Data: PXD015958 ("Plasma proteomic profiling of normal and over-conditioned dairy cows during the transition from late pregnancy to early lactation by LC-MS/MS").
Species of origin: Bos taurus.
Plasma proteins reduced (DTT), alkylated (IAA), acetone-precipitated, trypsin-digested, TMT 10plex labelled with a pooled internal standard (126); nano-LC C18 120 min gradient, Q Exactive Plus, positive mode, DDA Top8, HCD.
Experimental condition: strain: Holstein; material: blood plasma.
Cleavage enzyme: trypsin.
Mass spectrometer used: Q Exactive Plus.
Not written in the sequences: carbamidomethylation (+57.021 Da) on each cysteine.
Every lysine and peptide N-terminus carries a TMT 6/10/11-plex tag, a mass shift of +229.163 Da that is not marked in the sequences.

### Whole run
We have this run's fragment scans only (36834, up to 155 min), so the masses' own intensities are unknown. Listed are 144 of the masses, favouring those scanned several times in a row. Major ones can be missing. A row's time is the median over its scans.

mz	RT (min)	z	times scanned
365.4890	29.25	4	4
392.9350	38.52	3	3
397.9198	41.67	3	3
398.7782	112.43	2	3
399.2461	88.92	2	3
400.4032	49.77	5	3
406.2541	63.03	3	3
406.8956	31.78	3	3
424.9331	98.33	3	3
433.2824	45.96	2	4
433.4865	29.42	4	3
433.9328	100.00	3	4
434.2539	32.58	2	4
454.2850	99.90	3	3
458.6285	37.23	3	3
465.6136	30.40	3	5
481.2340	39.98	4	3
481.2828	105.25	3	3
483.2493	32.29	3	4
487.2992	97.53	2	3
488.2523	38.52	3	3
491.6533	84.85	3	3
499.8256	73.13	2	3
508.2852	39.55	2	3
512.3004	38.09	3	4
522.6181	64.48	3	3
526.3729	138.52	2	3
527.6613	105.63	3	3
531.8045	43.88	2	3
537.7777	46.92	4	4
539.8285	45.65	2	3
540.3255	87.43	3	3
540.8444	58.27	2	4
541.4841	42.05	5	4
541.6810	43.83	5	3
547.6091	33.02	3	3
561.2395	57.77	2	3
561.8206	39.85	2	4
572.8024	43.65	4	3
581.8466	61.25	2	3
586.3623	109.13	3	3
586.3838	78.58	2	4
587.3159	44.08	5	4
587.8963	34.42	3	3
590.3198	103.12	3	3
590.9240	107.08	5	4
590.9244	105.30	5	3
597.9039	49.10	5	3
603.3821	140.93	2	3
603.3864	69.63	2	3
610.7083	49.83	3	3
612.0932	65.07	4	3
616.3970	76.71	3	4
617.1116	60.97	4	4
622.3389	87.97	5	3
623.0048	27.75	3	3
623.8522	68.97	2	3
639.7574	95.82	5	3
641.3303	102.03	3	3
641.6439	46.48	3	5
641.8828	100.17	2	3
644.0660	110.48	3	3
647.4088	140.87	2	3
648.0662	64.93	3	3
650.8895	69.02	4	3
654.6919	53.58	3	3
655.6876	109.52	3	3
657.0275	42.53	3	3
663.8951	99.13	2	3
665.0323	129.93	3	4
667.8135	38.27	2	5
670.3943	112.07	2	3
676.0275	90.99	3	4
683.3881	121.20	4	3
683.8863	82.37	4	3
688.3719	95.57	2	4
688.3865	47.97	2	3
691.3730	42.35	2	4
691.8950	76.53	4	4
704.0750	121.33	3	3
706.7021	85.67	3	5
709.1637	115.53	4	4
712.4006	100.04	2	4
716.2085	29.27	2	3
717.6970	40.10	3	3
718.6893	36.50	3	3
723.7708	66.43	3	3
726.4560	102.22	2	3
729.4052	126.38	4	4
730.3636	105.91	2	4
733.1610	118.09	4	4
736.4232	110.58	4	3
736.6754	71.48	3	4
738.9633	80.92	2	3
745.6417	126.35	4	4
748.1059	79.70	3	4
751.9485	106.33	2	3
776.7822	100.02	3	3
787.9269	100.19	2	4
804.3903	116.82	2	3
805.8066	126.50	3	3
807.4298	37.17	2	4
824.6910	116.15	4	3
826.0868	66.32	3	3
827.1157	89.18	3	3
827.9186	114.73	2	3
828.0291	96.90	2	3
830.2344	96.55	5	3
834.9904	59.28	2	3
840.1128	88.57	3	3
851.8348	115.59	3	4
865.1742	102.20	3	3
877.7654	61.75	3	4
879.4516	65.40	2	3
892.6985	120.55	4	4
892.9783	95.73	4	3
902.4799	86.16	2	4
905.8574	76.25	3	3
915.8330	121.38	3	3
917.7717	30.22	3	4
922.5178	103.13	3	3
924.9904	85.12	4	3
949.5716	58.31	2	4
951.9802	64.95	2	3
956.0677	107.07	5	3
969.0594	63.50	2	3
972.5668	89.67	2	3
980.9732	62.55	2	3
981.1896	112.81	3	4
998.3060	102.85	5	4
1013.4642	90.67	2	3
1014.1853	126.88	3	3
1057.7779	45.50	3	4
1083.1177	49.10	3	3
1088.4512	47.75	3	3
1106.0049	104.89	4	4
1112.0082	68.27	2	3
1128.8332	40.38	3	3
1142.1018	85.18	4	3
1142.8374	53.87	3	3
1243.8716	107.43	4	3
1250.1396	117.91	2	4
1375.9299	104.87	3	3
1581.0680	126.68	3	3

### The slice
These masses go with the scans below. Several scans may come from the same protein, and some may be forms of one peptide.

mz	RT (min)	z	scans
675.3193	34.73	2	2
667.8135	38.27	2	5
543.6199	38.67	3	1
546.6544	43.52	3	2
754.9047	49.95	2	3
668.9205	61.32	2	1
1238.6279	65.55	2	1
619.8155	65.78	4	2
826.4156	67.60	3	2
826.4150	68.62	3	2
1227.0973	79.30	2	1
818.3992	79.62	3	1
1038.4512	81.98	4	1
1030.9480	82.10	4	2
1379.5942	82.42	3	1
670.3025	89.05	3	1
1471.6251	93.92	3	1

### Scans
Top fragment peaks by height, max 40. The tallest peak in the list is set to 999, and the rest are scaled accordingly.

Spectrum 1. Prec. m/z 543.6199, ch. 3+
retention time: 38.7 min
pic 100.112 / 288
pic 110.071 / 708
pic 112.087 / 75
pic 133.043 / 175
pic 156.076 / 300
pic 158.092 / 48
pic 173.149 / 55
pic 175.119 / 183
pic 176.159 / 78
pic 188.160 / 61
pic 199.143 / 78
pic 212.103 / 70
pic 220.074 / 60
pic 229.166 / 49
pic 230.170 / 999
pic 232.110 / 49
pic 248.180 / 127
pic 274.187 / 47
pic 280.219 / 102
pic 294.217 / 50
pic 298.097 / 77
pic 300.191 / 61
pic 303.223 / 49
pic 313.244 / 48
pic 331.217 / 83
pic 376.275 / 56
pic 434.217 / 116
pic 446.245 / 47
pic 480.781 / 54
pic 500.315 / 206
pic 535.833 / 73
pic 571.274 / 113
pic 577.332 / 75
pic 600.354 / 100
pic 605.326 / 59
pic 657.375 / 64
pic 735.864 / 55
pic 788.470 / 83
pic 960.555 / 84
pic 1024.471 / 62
Marked peaks: 110.071 [imm H]; 133.043 [imm C(cam)]; 156.076 [y1]; 230.170 [whole tag]; 294.217 [b1 2+]; 298.097 [y2-H2O]; 500.315 [b5 2+]; 535.833 [b6 2+]; 600.354 [b7 2+]; 657.375 [b8 2+]
Hits:
- KPVTDAENCH (prob. 99%)

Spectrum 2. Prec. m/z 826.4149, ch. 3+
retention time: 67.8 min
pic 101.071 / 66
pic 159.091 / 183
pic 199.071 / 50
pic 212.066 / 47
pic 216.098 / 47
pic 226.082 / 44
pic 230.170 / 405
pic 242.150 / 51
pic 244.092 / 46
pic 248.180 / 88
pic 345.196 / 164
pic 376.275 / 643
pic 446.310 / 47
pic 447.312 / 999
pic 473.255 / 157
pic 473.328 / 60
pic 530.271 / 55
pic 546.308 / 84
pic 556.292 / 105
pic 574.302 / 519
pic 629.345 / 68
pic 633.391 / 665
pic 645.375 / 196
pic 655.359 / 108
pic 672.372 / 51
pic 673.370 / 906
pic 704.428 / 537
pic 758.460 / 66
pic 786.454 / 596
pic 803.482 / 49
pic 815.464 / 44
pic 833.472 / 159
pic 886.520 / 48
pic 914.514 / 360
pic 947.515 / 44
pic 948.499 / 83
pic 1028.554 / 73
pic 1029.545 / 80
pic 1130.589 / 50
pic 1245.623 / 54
Marked peaks: 101.071 [imm Q]; 159.091 [imm W]; 216.098 [QN[+0.9840]-CO internal]; 230.170 [whole tag]; 242.150 [IQ internal]; 244.092 [QN[+0.9840] internal]; 345.196 [b1]; 376.275 [y1]; 447.312 [y2]; 473.255 [b2]; 546.308 [a3]; 556.292 [b3-H2O]; 574.302 [b3]; 633.391 [y3]; 645.375 [a4]; 655.359 [b4-H2O]; 673.370 [b4]; 704.428 [y4]; 758.460 [a5]; 786.454 [b5]; 815.464 [y5-H2O]; 833.472 [y5]; 886.520 [a6]; 914.514 [b6]; 947.515 [y6]; 1029.545 [b7]; 1130.589 [b8]; 1245.623 [b9]
Hits:
- DQTVIQN[+0.9840]TDGNNNEAWAK (prob. 55%)
- DQTVIQNTDGNNN[+0.9840]EAWAK (prob. 15%)
- DQTVIQNTDGN[+0.9840]NNEAWAK (prob. 10%)
- DQTVIQNTDGNN[+0.9840]NEAWAK (prob. 10%)
The doubt is over which residue is modified.

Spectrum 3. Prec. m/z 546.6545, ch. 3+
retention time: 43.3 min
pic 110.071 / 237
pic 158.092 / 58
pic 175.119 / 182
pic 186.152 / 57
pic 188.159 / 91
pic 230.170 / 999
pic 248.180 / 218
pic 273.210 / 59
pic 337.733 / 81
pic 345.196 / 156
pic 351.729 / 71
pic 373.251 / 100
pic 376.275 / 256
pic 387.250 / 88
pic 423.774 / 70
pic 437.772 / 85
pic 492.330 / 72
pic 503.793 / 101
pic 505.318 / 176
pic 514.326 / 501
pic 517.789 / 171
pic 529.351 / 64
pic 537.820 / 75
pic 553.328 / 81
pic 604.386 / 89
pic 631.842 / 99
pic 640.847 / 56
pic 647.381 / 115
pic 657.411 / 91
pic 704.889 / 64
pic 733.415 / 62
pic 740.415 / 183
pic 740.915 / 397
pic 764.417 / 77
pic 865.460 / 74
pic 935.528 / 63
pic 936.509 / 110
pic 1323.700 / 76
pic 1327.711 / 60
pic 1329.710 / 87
Marked peaks: 230.170 [whole tag]; 345.196 [b1]; 351.729 [b2 2+]; 376.275 [y1]; 387.250 [b3 2+]; 437.772 [b4 2+]; 505.318 [y2]; 517.789 [b5 2+]; 604.386 [y3]; 631.842 [b7 2+]; 647.381 [y7 2+]; 764.417 [y4]; 865.460 [y5]; 936.509 [y6]
Hits:
- DKATCVEK (prob. 99%)

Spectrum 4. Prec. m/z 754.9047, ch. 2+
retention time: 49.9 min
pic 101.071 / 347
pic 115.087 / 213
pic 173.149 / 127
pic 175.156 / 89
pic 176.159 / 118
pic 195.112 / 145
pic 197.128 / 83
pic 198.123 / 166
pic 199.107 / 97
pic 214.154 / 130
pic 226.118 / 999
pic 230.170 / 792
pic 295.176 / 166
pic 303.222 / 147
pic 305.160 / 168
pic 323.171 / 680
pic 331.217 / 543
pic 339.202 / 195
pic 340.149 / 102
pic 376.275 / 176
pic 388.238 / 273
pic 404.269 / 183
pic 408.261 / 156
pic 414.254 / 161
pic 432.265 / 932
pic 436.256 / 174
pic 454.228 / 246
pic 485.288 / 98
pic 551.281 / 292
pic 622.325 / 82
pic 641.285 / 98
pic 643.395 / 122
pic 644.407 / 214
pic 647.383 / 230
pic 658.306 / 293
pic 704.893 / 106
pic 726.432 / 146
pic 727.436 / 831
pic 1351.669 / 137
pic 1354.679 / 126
Marked peaks: no assignments
Hits: not identified

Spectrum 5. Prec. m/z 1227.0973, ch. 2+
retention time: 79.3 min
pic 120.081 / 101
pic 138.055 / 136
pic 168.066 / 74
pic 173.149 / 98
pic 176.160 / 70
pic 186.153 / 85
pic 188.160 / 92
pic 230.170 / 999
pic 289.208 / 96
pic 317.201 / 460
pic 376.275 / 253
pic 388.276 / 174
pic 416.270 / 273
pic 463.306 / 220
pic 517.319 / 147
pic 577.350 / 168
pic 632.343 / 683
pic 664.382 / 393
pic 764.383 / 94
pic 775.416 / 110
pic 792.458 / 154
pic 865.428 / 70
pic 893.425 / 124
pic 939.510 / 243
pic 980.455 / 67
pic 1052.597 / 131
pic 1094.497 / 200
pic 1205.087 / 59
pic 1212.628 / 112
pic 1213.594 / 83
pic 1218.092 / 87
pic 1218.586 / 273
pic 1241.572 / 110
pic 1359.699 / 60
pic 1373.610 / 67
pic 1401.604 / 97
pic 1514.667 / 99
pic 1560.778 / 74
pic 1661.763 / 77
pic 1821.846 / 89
Marked peaks: 120.081 [imm F]; 230.170 [whole tag]; 289.208 [a1]; 317.201 [b1]; 376.275 [y1]; 388.276 [a2]; 416.270 [b2]; 463.306 [y2]; 517.319 [b3]; 577.350 [y3]; 632.343 [b4]; 664.382 [y4]; 775.416 [y5-NH3]; 865.428 [a6]; 893.425 [b6]; 939.510 [y6]; 980.455 [b7]; 1052.597 [y7]; 1094.497 [b8]; 1212.628 [y8]; 1218.092 [prec-H2O 2+]; 1218.586 [prec-NH3 2+]; 1241.572 [b9]; 1359.699 [y9]; 1373.610 [a10]; 1401.604 [b10]; 1514.667 [b11]; 1560.778 [y11]; 1661.763 [b12]; 1821.846 [y13]
Hits:
- SVTDCTSNFCLFQSNSK (prob. 99%)

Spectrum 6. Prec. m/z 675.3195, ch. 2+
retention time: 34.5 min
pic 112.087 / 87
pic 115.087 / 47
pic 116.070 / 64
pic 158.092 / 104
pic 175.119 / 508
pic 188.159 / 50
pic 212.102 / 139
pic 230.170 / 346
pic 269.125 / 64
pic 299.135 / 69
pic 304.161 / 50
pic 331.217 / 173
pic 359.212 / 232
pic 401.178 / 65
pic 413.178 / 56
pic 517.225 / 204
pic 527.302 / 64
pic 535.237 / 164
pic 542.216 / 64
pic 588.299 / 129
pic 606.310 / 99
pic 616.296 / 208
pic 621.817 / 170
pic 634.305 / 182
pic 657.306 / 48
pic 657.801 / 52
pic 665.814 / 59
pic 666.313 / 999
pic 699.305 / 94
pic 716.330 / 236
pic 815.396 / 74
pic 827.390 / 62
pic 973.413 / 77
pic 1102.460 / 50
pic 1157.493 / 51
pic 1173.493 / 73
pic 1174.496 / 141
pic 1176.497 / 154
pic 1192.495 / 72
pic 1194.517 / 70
Marked peaks: no assignments
Hits: not identified

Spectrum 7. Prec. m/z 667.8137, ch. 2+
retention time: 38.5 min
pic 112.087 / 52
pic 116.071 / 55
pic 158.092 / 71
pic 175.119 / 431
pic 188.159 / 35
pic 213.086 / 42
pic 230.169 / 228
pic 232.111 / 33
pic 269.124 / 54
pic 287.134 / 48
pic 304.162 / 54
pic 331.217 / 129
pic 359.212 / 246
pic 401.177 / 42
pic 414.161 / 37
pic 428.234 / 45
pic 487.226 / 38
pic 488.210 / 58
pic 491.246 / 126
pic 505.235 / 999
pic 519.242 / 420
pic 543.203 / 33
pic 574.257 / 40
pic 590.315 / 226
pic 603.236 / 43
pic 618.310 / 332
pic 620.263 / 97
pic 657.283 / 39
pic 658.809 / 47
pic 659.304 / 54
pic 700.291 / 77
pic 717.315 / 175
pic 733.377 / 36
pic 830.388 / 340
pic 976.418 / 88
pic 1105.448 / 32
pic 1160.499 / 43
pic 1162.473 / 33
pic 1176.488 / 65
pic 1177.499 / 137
Marked peaks: 112.087 [imm R-NH3]; 158.092 [y1-NH3]; 175.119 [y1]; 213.086 [PN[+0.9840] internal]; 230.169 [whole tag]; 287.134 [y2-NH3]; 304.162 [y2]; 331.217 [a1]; 359.212 [b1]; 401.177 [y3-NH3]; 414.161 [PN[+0.9840]SN internal]; 487.226 [y4-H2O]; 488.210 [y4-NH3]; 491.246 [a2]; 505.235 [y4]; 519.242 [b2]; 543.203 [PN[+0.9840]SNE internal]; 590.315 [a3]; 603.236 [y5-NH3]; 618.310 [b3]; 620.263 [y5]; 658.809 [prec-H2O 2+]; 659.304 [prec-NH3 2+]; 700.291 [y6-NH3]; 717.315 [y6]; 830.388 [b5]; 976.418 [y8]; 1160.499 [b8]
Hits:
- ECVPN[+0.9840]SNER (prob. 99%)

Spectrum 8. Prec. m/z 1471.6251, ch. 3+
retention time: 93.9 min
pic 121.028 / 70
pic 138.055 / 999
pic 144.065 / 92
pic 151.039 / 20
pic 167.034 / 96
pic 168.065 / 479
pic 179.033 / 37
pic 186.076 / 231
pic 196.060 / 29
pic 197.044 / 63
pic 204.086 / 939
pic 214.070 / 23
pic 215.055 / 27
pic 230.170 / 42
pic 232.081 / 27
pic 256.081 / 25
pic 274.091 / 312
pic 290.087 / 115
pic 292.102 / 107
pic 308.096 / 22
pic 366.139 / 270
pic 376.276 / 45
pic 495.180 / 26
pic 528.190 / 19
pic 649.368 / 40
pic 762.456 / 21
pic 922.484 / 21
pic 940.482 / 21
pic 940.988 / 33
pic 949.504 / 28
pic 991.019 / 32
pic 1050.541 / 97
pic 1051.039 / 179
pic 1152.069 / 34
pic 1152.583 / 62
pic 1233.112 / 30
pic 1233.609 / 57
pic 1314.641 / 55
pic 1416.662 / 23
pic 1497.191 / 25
Marked peaks: 138.055 [oxonium HexNAc fragment]; 144.065 [oxonium HexNAc fragment]; 168.065 [oxonium HexNAc-2H2O]; 186.076 [oxonium HexNAc-H2O]; 204.086 [oxonium HexNAc]; 230.170 [whole tag]; 366.139 [oxonium HexHexNAc]; 376.276 [y1]; 528.190 [oxonium Hex2HexNAc]; 649.368 [y4]; 762.456 [y5]; 922.484 [y6]; 1050.541 [Y1 2+]; 1051.039 [Y1 2+ 13C]; 1152.069 [Y2 2+]; 1233.112 [Y3 2+]; 1233.609 [Y3 2+ 13C]
Hits:
- NSSLCALCIGSEK carrying about 2515 Da of N-glycan of unsettled composition, taking the precursor as the M+1 isotope peak (prob. 90%)

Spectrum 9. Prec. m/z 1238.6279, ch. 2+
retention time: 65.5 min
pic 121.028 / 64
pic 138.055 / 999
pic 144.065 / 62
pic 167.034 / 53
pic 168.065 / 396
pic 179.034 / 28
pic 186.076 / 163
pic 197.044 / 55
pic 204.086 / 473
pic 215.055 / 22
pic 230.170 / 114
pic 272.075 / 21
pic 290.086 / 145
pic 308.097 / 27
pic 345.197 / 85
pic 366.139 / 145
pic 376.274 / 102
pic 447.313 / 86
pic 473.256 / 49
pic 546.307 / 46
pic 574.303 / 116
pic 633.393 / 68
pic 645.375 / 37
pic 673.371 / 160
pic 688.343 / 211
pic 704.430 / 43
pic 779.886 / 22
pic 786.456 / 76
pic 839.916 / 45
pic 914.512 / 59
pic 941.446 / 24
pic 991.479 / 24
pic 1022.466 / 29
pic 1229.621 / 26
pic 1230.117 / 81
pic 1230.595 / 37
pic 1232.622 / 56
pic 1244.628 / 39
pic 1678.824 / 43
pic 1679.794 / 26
Marked peaks: 230.170 [whole tag]; 345.197 [b1]; 376.274 [y1]; 447.313 [y2]; 473.256 [b2]; 546.307 [a3]; 574.303 [b3]; 633.393 [y3]; 645.375 [a4]; 673.371 [b4]; 704.430 [y4]; 786.456 [b5]; 914.512 [b6]; 1229.621 [prec-H2O 2+]; 1230.117 [prec-NH3 2+]; 1232.622 [y9]; 1244.628 [b9]
Hits:
- DQTVIQNTDGNNNEAWAK (prob. 99%)

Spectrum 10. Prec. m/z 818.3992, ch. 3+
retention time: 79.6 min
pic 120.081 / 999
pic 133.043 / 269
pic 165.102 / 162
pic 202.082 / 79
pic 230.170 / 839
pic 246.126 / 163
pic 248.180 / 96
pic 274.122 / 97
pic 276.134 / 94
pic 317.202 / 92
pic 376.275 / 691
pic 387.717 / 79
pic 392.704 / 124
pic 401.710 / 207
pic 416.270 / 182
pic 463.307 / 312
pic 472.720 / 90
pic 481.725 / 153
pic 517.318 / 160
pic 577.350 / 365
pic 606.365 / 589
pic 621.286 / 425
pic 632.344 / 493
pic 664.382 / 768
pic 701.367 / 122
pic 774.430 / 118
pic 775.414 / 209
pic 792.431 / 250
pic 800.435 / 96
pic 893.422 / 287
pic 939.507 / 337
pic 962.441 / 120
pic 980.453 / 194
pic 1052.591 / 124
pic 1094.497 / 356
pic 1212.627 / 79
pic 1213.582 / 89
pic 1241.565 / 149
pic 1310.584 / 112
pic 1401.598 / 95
Same neutral mass as scan 5, at another charge and at about the same time. Shared peaks include that scan's b10, y1, y2, y3, y4, y6, y7 and y8.
Marked peaks: 120.081 [imm F]; 133.043 [imm C(cam)]; 202.082 [SN internal]; 230.170 [whole tag]; 246.126 [CL-CO internal]; 274.122 [CL internal]; 276.134 [FQ internal]; 317.202 [b1]; 376.275 [y1]; 387.717 [y5-H2O 2+]; 416.270 [b2]; 463.307 [y2]; 517.318 [b3]; 577.350 [y3]; 632.344 [b4]; 664.382 [y4]; 774.430 [y5-H2O]; 775.414 [y5-NH3]; 893.422 [b6]; 939.507 [y6]; 962.441 [b7-H2O]; 980.453 [b7]; 1052.591 [y7]; 1094.497 [b8]; 1212.627 [y8]; 1241.565 [b9]; 1401.598 [b10]
Hits:
- SVTDCTSNFCLFQSNSK (prob. 99%)

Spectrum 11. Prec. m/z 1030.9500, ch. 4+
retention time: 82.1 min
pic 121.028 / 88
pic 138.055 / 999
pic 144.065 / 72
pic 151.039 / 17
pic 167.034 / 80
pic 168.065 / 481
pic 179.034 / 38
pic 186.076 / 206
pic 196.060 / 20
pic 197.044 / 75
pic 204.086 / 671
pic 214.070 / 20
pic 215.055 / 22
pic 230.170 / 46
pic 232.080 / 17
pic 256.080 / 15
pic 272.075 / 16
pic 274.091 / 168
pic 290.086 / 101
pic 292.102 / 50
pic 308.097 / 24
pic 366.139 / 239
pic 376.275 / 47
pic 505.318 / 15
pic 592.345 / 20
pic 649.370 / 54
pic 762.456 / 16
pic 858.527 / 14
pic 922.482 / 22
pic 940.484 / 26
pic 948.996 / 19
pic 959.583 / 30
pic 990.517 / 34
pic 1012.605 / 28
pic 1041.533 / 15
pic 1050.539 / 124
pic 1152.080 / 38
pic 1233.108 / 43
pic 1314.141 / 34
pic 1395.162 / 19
Marked peaks: 138.055 [oxonium HexNAc fragment]; 144.065 [oxonium HexNAc fragment]; 168.065 [oxonium HexNAc-2H2O]; 186.076 [oxonium HexNAc-H2O]; 204.086 [oxonium HexNAc]; 230.170 [whole tag]; 366.139 [oxonium HexHexNAc]; 376.275 [y1]; 505.318 [y2]; 592.345 [y3]; 649.370 [y4]; 762.456 [y5]; 922.482 [y6]; 948.996 [Y0 2+]; 1050.539 [Y1 2+]; 1152.080 [Y2 2+]; 1233.108 [Y3 2+]; 1314.141 [Y4 2+]; 1395.162 [Y5 2+]
Hits:
- NSSLCALCIGSEK, glycosylated (about 2223 Da of glycan, composition uncertain), taking the precursor as the M+1 isotope peak (prob. 90%)

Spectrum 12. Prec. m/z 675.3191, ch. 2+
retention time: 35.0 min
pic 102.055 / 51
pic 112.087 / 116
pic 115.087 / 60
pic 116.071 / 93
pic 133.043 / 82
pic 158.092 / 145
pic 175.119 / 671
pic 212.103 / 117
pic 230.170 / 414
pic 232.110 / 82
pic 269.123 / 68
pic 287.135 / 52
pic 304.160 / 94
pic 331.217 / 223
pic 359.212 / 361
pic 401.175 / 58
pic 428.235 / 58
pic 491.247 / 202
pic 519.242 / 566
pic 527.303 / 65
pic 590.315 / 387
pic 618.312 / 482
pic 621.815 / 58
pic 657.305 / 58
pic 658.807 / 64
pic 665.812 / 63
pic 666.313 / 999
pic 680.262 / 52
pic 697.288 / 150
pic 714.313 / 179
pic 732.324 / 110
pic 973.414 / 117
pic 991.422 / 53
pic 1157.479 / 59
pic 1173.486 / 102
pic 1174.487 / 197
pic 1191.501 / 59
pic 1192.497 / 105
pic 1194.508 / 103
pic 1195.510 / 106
Against scan 7, this peptide measures about 15.01 Da heavier. Shared peaks include scan 7's b1, b2, b3, y1 and y2. Moved by the same mass: scan 7's y6 to 732.324, y8 to 991.422.
Marked peaks: 102.055 [imm E]; 112.087 [imm R-NH3]; 133.043 [imm C(cam)]; 158.092 [y1-NH3]; 175.119 [y1]; 230.170 [whole tag]; 287.135 [y2-NH3]; 304.160 [y2]; 331.217 [a1]; 359.212 [b1]; 401.175 [y3-NH3]; 491.247 [a2]; 519.242 [b2]; 590.315 [a3]; 618.312 [b3]; 666.313 [prec-H2O 2+]; 714.313 [y6-H2O]; 732.324 [y6]; 973.414 [y8-H2O]; 991.422 [y8]
Hits:
- ECVP[+15.9949]NSNER (prob. 70%)

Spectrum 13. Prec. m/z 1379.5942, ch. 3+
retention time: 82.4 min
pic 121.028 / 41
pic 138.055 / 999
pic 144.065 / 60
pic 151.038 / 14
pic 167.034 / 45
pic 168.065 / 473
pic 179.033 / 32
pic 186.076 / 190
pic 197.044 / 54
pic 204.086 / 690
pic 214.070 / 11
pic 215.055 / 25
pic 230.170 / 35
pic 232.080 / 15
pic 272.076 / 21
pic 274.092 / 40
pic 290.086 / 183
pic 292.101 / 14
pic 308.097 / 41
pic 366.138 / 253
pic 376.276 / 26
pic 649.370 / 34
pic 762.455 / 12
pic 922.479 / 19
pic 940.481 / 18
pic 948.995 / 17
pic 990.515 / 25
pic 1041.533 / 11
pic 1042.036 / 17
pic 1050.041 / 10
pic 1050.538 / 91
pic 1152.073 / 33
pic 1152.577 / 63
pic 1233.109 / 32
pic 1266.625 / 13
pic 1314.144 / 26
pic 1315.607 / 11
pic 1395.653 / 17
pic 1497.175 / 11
Marked peaks: 138.055 [oxonium HexNAc fragment]; 144.065 [oxonium HexNAc fragment]; 168.065 [oxonium HexNAc-2H2O]; 186.076 [oxonium HexNAc-H2O]; 204.086 [oxonium HexNAc]; 230.170 [whole tag]; 366.138 [oxonium HexHexNAc]; 376.276 [y1]; 649.370 [y4]; 762.455 [y5]; 922.479 [y6]; 948.995 [Y0 2+]; 1050.538 [Y1 2+]; 1152.073 [Y2 2+]; 1152.577 [Y2 2+ 13C]; 1233.109 [Y3 2+]; 1266.625 [y9]; 1314.144 [Y4 2+]
Hits:
- NSSLCALCIGSEK, glycosylated (about 2239 Da of glycan, composition uncertain), taking the precursor as the M+1 isotope peak (prob. 90%)

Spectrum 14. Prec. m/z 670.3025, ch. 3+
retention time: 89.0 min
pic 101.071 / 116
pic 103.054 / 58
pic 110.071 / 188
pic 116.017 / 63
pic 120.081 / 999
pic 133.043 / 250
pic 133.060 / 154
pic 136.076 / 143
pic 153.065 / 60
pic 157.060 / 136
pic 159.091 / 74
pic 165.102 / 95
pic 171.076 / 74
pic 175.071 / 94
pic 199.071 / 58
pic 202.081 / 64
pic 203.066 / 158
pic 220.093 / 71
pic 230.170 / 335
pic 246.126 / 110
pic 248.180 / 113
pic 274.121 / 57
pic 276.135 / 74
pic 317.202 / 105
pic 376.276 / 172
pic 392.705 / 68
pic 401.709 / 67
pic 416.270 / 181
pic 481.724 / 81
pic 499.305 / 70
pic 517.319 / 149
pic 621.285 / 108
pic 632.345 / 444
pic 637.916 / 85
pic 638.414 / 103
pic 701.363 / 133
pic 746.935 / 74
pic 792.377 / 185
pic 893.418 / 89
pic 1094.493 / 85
Compared with scan 10, this peptide measures about 444.29 Da lighter. The peaks in common include scan 10's b1, b2, b3, b4, b6 and b8. Moved by the same mass: scan 10's y3 to 133.060 (y1 here), y4 to 220.093 (y2 here).
Marked peaks: 101.071 [imm Q]; 120.081 [imm F]; 133.043 [imm C(cam)]; 133.060 [y1]; 202.081 [y2-H2O]; 203.066 [y2-NH3]; 220.093 [y2]; 230.170 [whole tag]; 246.126 [CL-CO internal]; 274.121 [CL internal]; 276.135 [FQ internal]; 317.202 [b1]; 416.270 [b2]; 499.305 [b3-H2O]; 517.319 [b3]; 632.345 [b4]; 792.377 [b5]; 893.418 [b6]; 1094.493 [b8]
Hits:
- SVTDCTSNFCLFQSN (prob. 99%)

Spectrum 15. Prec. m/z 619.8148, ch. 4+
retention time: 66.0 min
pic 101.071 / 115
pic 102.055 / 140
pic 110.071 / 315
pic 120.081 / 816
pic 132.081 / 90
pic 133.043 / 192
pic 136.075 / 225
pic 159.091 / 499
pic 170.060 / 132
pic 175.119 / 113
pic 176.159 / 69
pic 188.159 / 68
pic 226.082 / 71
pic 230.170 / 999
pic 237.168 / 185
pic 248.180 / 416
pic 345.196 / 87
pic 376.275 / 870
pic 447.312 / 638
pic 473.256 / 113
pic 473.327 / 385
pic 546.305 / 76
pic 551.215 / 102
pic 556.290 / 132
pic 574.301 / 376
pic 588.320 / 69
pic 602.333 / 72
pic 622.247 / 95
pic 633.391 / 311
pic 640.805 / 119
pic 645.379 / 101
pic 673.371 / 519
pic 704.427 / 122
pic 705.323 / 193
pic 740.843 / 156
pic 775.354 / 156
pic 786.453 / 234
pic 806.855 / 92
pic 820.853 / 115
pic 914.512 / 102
The same neutral mass as scan 9, at another charge and at about the same time. Shared peaks include that scan's b3, b4, b5, b6, y1, y2, y3 and y4.
Marked peaks: 101.071 [imm Q]; 102.055 [imm E]; 159.091 [imm W]; 230.170 [whole tag]; 345.196 [b1]; 376.275 [y1]; 447.312 [y2]; 473.256 [b2]; 546.305 [a3]; 556.290 [b3-H2O]; 574.301 [b3]; 633.391 [y3]; 645.379 [a4]; 673.371 [b4]; 704.427 [y4]; 786.453 [b5]; 914.512 [b6]
Hits:
- DQTVIQNTDGNNNEAWAK (prob. 99%)

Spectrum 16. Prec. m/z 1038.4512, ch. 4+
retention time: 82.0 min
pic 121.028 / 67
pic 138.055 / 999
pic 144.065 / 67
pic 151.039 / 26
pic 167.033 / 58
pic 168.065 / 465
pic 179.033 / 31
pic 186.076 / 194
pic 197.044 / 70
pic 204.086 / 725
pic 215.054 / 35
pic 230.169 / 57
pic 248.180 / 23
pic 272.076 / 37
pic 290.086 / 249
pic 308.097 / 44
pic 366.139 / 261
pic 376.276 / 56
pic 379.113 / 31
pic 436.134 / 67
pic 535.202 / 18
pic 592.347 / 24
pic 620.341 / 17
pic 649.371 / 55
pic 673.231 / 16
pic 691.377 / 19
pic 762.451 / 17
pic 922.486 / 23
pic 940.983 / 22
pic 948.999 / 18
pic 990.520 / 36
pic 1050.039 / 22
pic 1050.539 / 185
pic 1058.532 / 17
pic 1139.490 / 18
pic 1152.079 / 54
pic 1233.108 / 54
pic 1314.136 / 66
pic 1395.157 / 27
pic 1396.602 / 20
Marked peaks: 138.055 [oxonium HexNAc fragment]; 144.065 [oxonium HexNAc fragment]; 168.065 [oxonium HexNAc-2H2O]; 186.076 [oxonium HexNAc-H2O]; 204.086 [oxonium HexNAc]; 230.169 [whole tag]; 290.086 [oxonium NeuGc-H2O]; 308.097 [oxonium NeuGc]; 366.139 [oxonium HexHexNAc]; 376.276 [y1]; 592.347 [y3]; 649.371 [y4]; 762.451 [y5]; 922.486 [y6]; 948.999 [Y0 2+]; 1050.539 [Y1 2+]; 1152.079 [Y2 2+]; 1233.108 [Y3 2+]; 1314.136 [Y4 2+]; 1395.157 [Y5 2+]
Hits:
- N[+2253.7776]SSLCALCIGSEK (prob. 90%)

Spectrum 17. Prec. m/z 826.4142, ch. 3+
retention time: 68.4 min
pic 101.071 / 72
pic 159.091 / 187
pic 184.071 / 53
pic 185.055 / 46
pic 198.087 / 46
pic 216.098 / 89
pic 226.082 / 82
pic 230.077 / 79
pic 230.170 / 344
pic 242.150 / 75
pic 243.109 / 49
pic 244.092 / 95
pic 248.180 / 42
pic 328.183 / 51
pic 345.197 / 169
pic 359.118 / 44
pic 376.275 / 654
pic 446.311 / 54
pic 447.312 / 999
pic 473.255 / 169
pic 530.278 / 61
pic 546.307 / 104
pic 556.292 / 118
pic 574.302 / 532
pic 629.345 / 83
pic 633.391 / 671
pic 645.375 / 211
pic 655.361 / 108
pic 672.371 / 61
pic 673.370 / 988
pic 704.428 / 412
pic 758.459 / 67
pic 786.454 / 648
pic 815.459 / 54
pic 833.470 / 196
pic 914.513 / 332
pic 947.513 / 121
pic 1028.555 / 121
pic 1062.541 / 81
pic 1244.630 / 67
Relative to scan 9, the neutral mass is about 0.98 Da heavier. Shared peaks include scan 9's b4, b5, b6, b9, y1, y2, y3 and y4.
Marked peaks: 101.071 [imm Q]; 159.091 [imm W]; 198.087 [NT-H2O internal]; 216.098 [NT internal]; 226.082 [NE-H2O internal]; 230.077 [NN[+0.9840] internal]; 230.170 [whole tag]; 242.150 [IQ internal]; 243.109 [QN internal]; 244.092 [NE internal]; 345.197 [b1]; 359.118 [N[+0.9840]NE internal]; 376.275 [y1]; 447.312 [y2]; 473.255 [b2]; 546.307 [a3]; 556.292 [b3-H2O]; 574.302 [b3]; 633.391 [y3]; 645.375 [a4]; 655.361 [b4-H2O]; 673.370 [b4]; 704.428 [y4]; 758.459 [a5]; 786.454 [b5]; 815.459 [y5-H2O]; 833.470 [y5]; 914.513 [b6]; 947.513 [y6]; 1028.555 [b7]; 1062.541 [y7]; 1244.630 [b9]
Hits:
- DQTVIQNTDGNN[+0.9840]NEAWAK (prob. 85%)
- DQTVIQNTDGN[+0.9840]NNEAWAK (prob. 5%)
The doubt is over which residue is modified.

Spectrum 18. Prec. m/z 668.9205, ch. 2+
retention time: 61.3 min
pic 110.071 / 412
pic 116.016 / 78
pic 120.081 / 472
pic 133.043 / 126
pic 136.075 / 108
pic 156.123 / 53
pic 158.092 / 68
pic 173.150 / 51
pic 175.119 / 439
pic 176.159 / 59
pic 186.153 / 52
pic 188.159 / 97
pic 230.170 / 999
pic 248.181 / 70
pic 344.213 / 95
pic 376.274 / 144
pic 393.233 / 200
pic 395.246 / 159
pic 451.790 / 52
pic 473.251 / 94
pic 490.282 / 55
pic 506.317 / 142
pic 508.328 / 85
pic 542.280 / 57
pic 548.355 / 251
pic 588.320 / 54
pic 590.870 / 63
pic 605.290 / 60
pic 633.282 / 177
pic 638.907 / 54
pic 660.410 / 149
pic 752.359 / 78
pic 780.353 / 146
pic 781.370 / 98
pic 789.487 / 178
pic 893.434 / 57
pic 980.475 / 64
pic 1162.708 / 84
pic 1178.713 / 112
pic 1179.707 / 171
Marked peaks: 120.081 [imm F]; 158.092 [y1-NH3]; 175.119 [y1]; 230.170 [whole tag]; 451.790 [b4 2+]; 508.328 [b5 2+]; 548.355 [y4]; 660.410 [prec-NH3 2+]; 789.487 [b3]; 1162.708 [b6]
Hits:
- SKDLLFR (prob. 90%)

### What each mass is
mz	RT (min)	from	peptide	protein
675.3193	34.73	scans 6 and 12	ECVP[+15.9949]NSNER (uncertain)	TF, if the peptide is right
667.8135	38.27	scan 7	ECVPN[+0.9840]SNER	TF
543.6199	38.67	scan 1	KPVTDAENCH	TF
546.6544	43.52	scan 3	DKATCVEK	TF
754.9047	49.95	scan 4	unknown	-
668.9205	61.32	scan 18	SKDLLFR	TF
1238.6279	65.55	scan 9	DQTVIQNTDGNNNEAWAK	TF
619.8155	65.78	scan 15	DQTVIQNTDGNNNEAWAK	TF
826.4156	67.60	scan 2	DQTVIQN[+0.9840]TDGNNNEAWAK (site uncertain)	TF
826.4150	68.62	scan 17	DQTVIQNTDGNN[+0.9840]NEAWAK (site uncertain)	TF
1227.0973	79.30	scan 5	SVTDCTSNFCLFQSNSK	TF
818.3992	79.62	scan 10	SVTDCTSNFCLFQSNSK	TF
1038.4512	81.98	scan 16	N[+2253.7776]SSLCALCIGSEK	TF
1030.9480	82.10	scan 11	NSSLCALCIGSEK with an N-glycan of about 2223 Da, composition not settled, taking the precursor as the M+1 isotope peak	TF
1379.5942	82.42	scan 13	NSSLCALCIGSEK with an N-glycan of about 2239 Da, composition not settled, taking the precursor as the M+1 isotope peak	TF
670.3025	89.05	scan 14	SVTDCTSNFCLFQSN	TF
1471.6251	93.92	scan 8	NSSLCALCIGSEK carrying about 2515 Da of N-glycan of unsettled composition, taking the precursor as the M+1 isotope peak	TF

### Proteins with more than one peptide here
- Scans 1, 2, 3, 5, 7, 8, 9, 10, 11, 13, 14, 15, 16, 17 and 18: 8 peptides of Serotransferrin (TF, Q29443). These scans cover residues 514-526, 531-539, 561-578, 595-604, 618-625 and 637-658 of its 704 residues. Scan 12 may belong here too.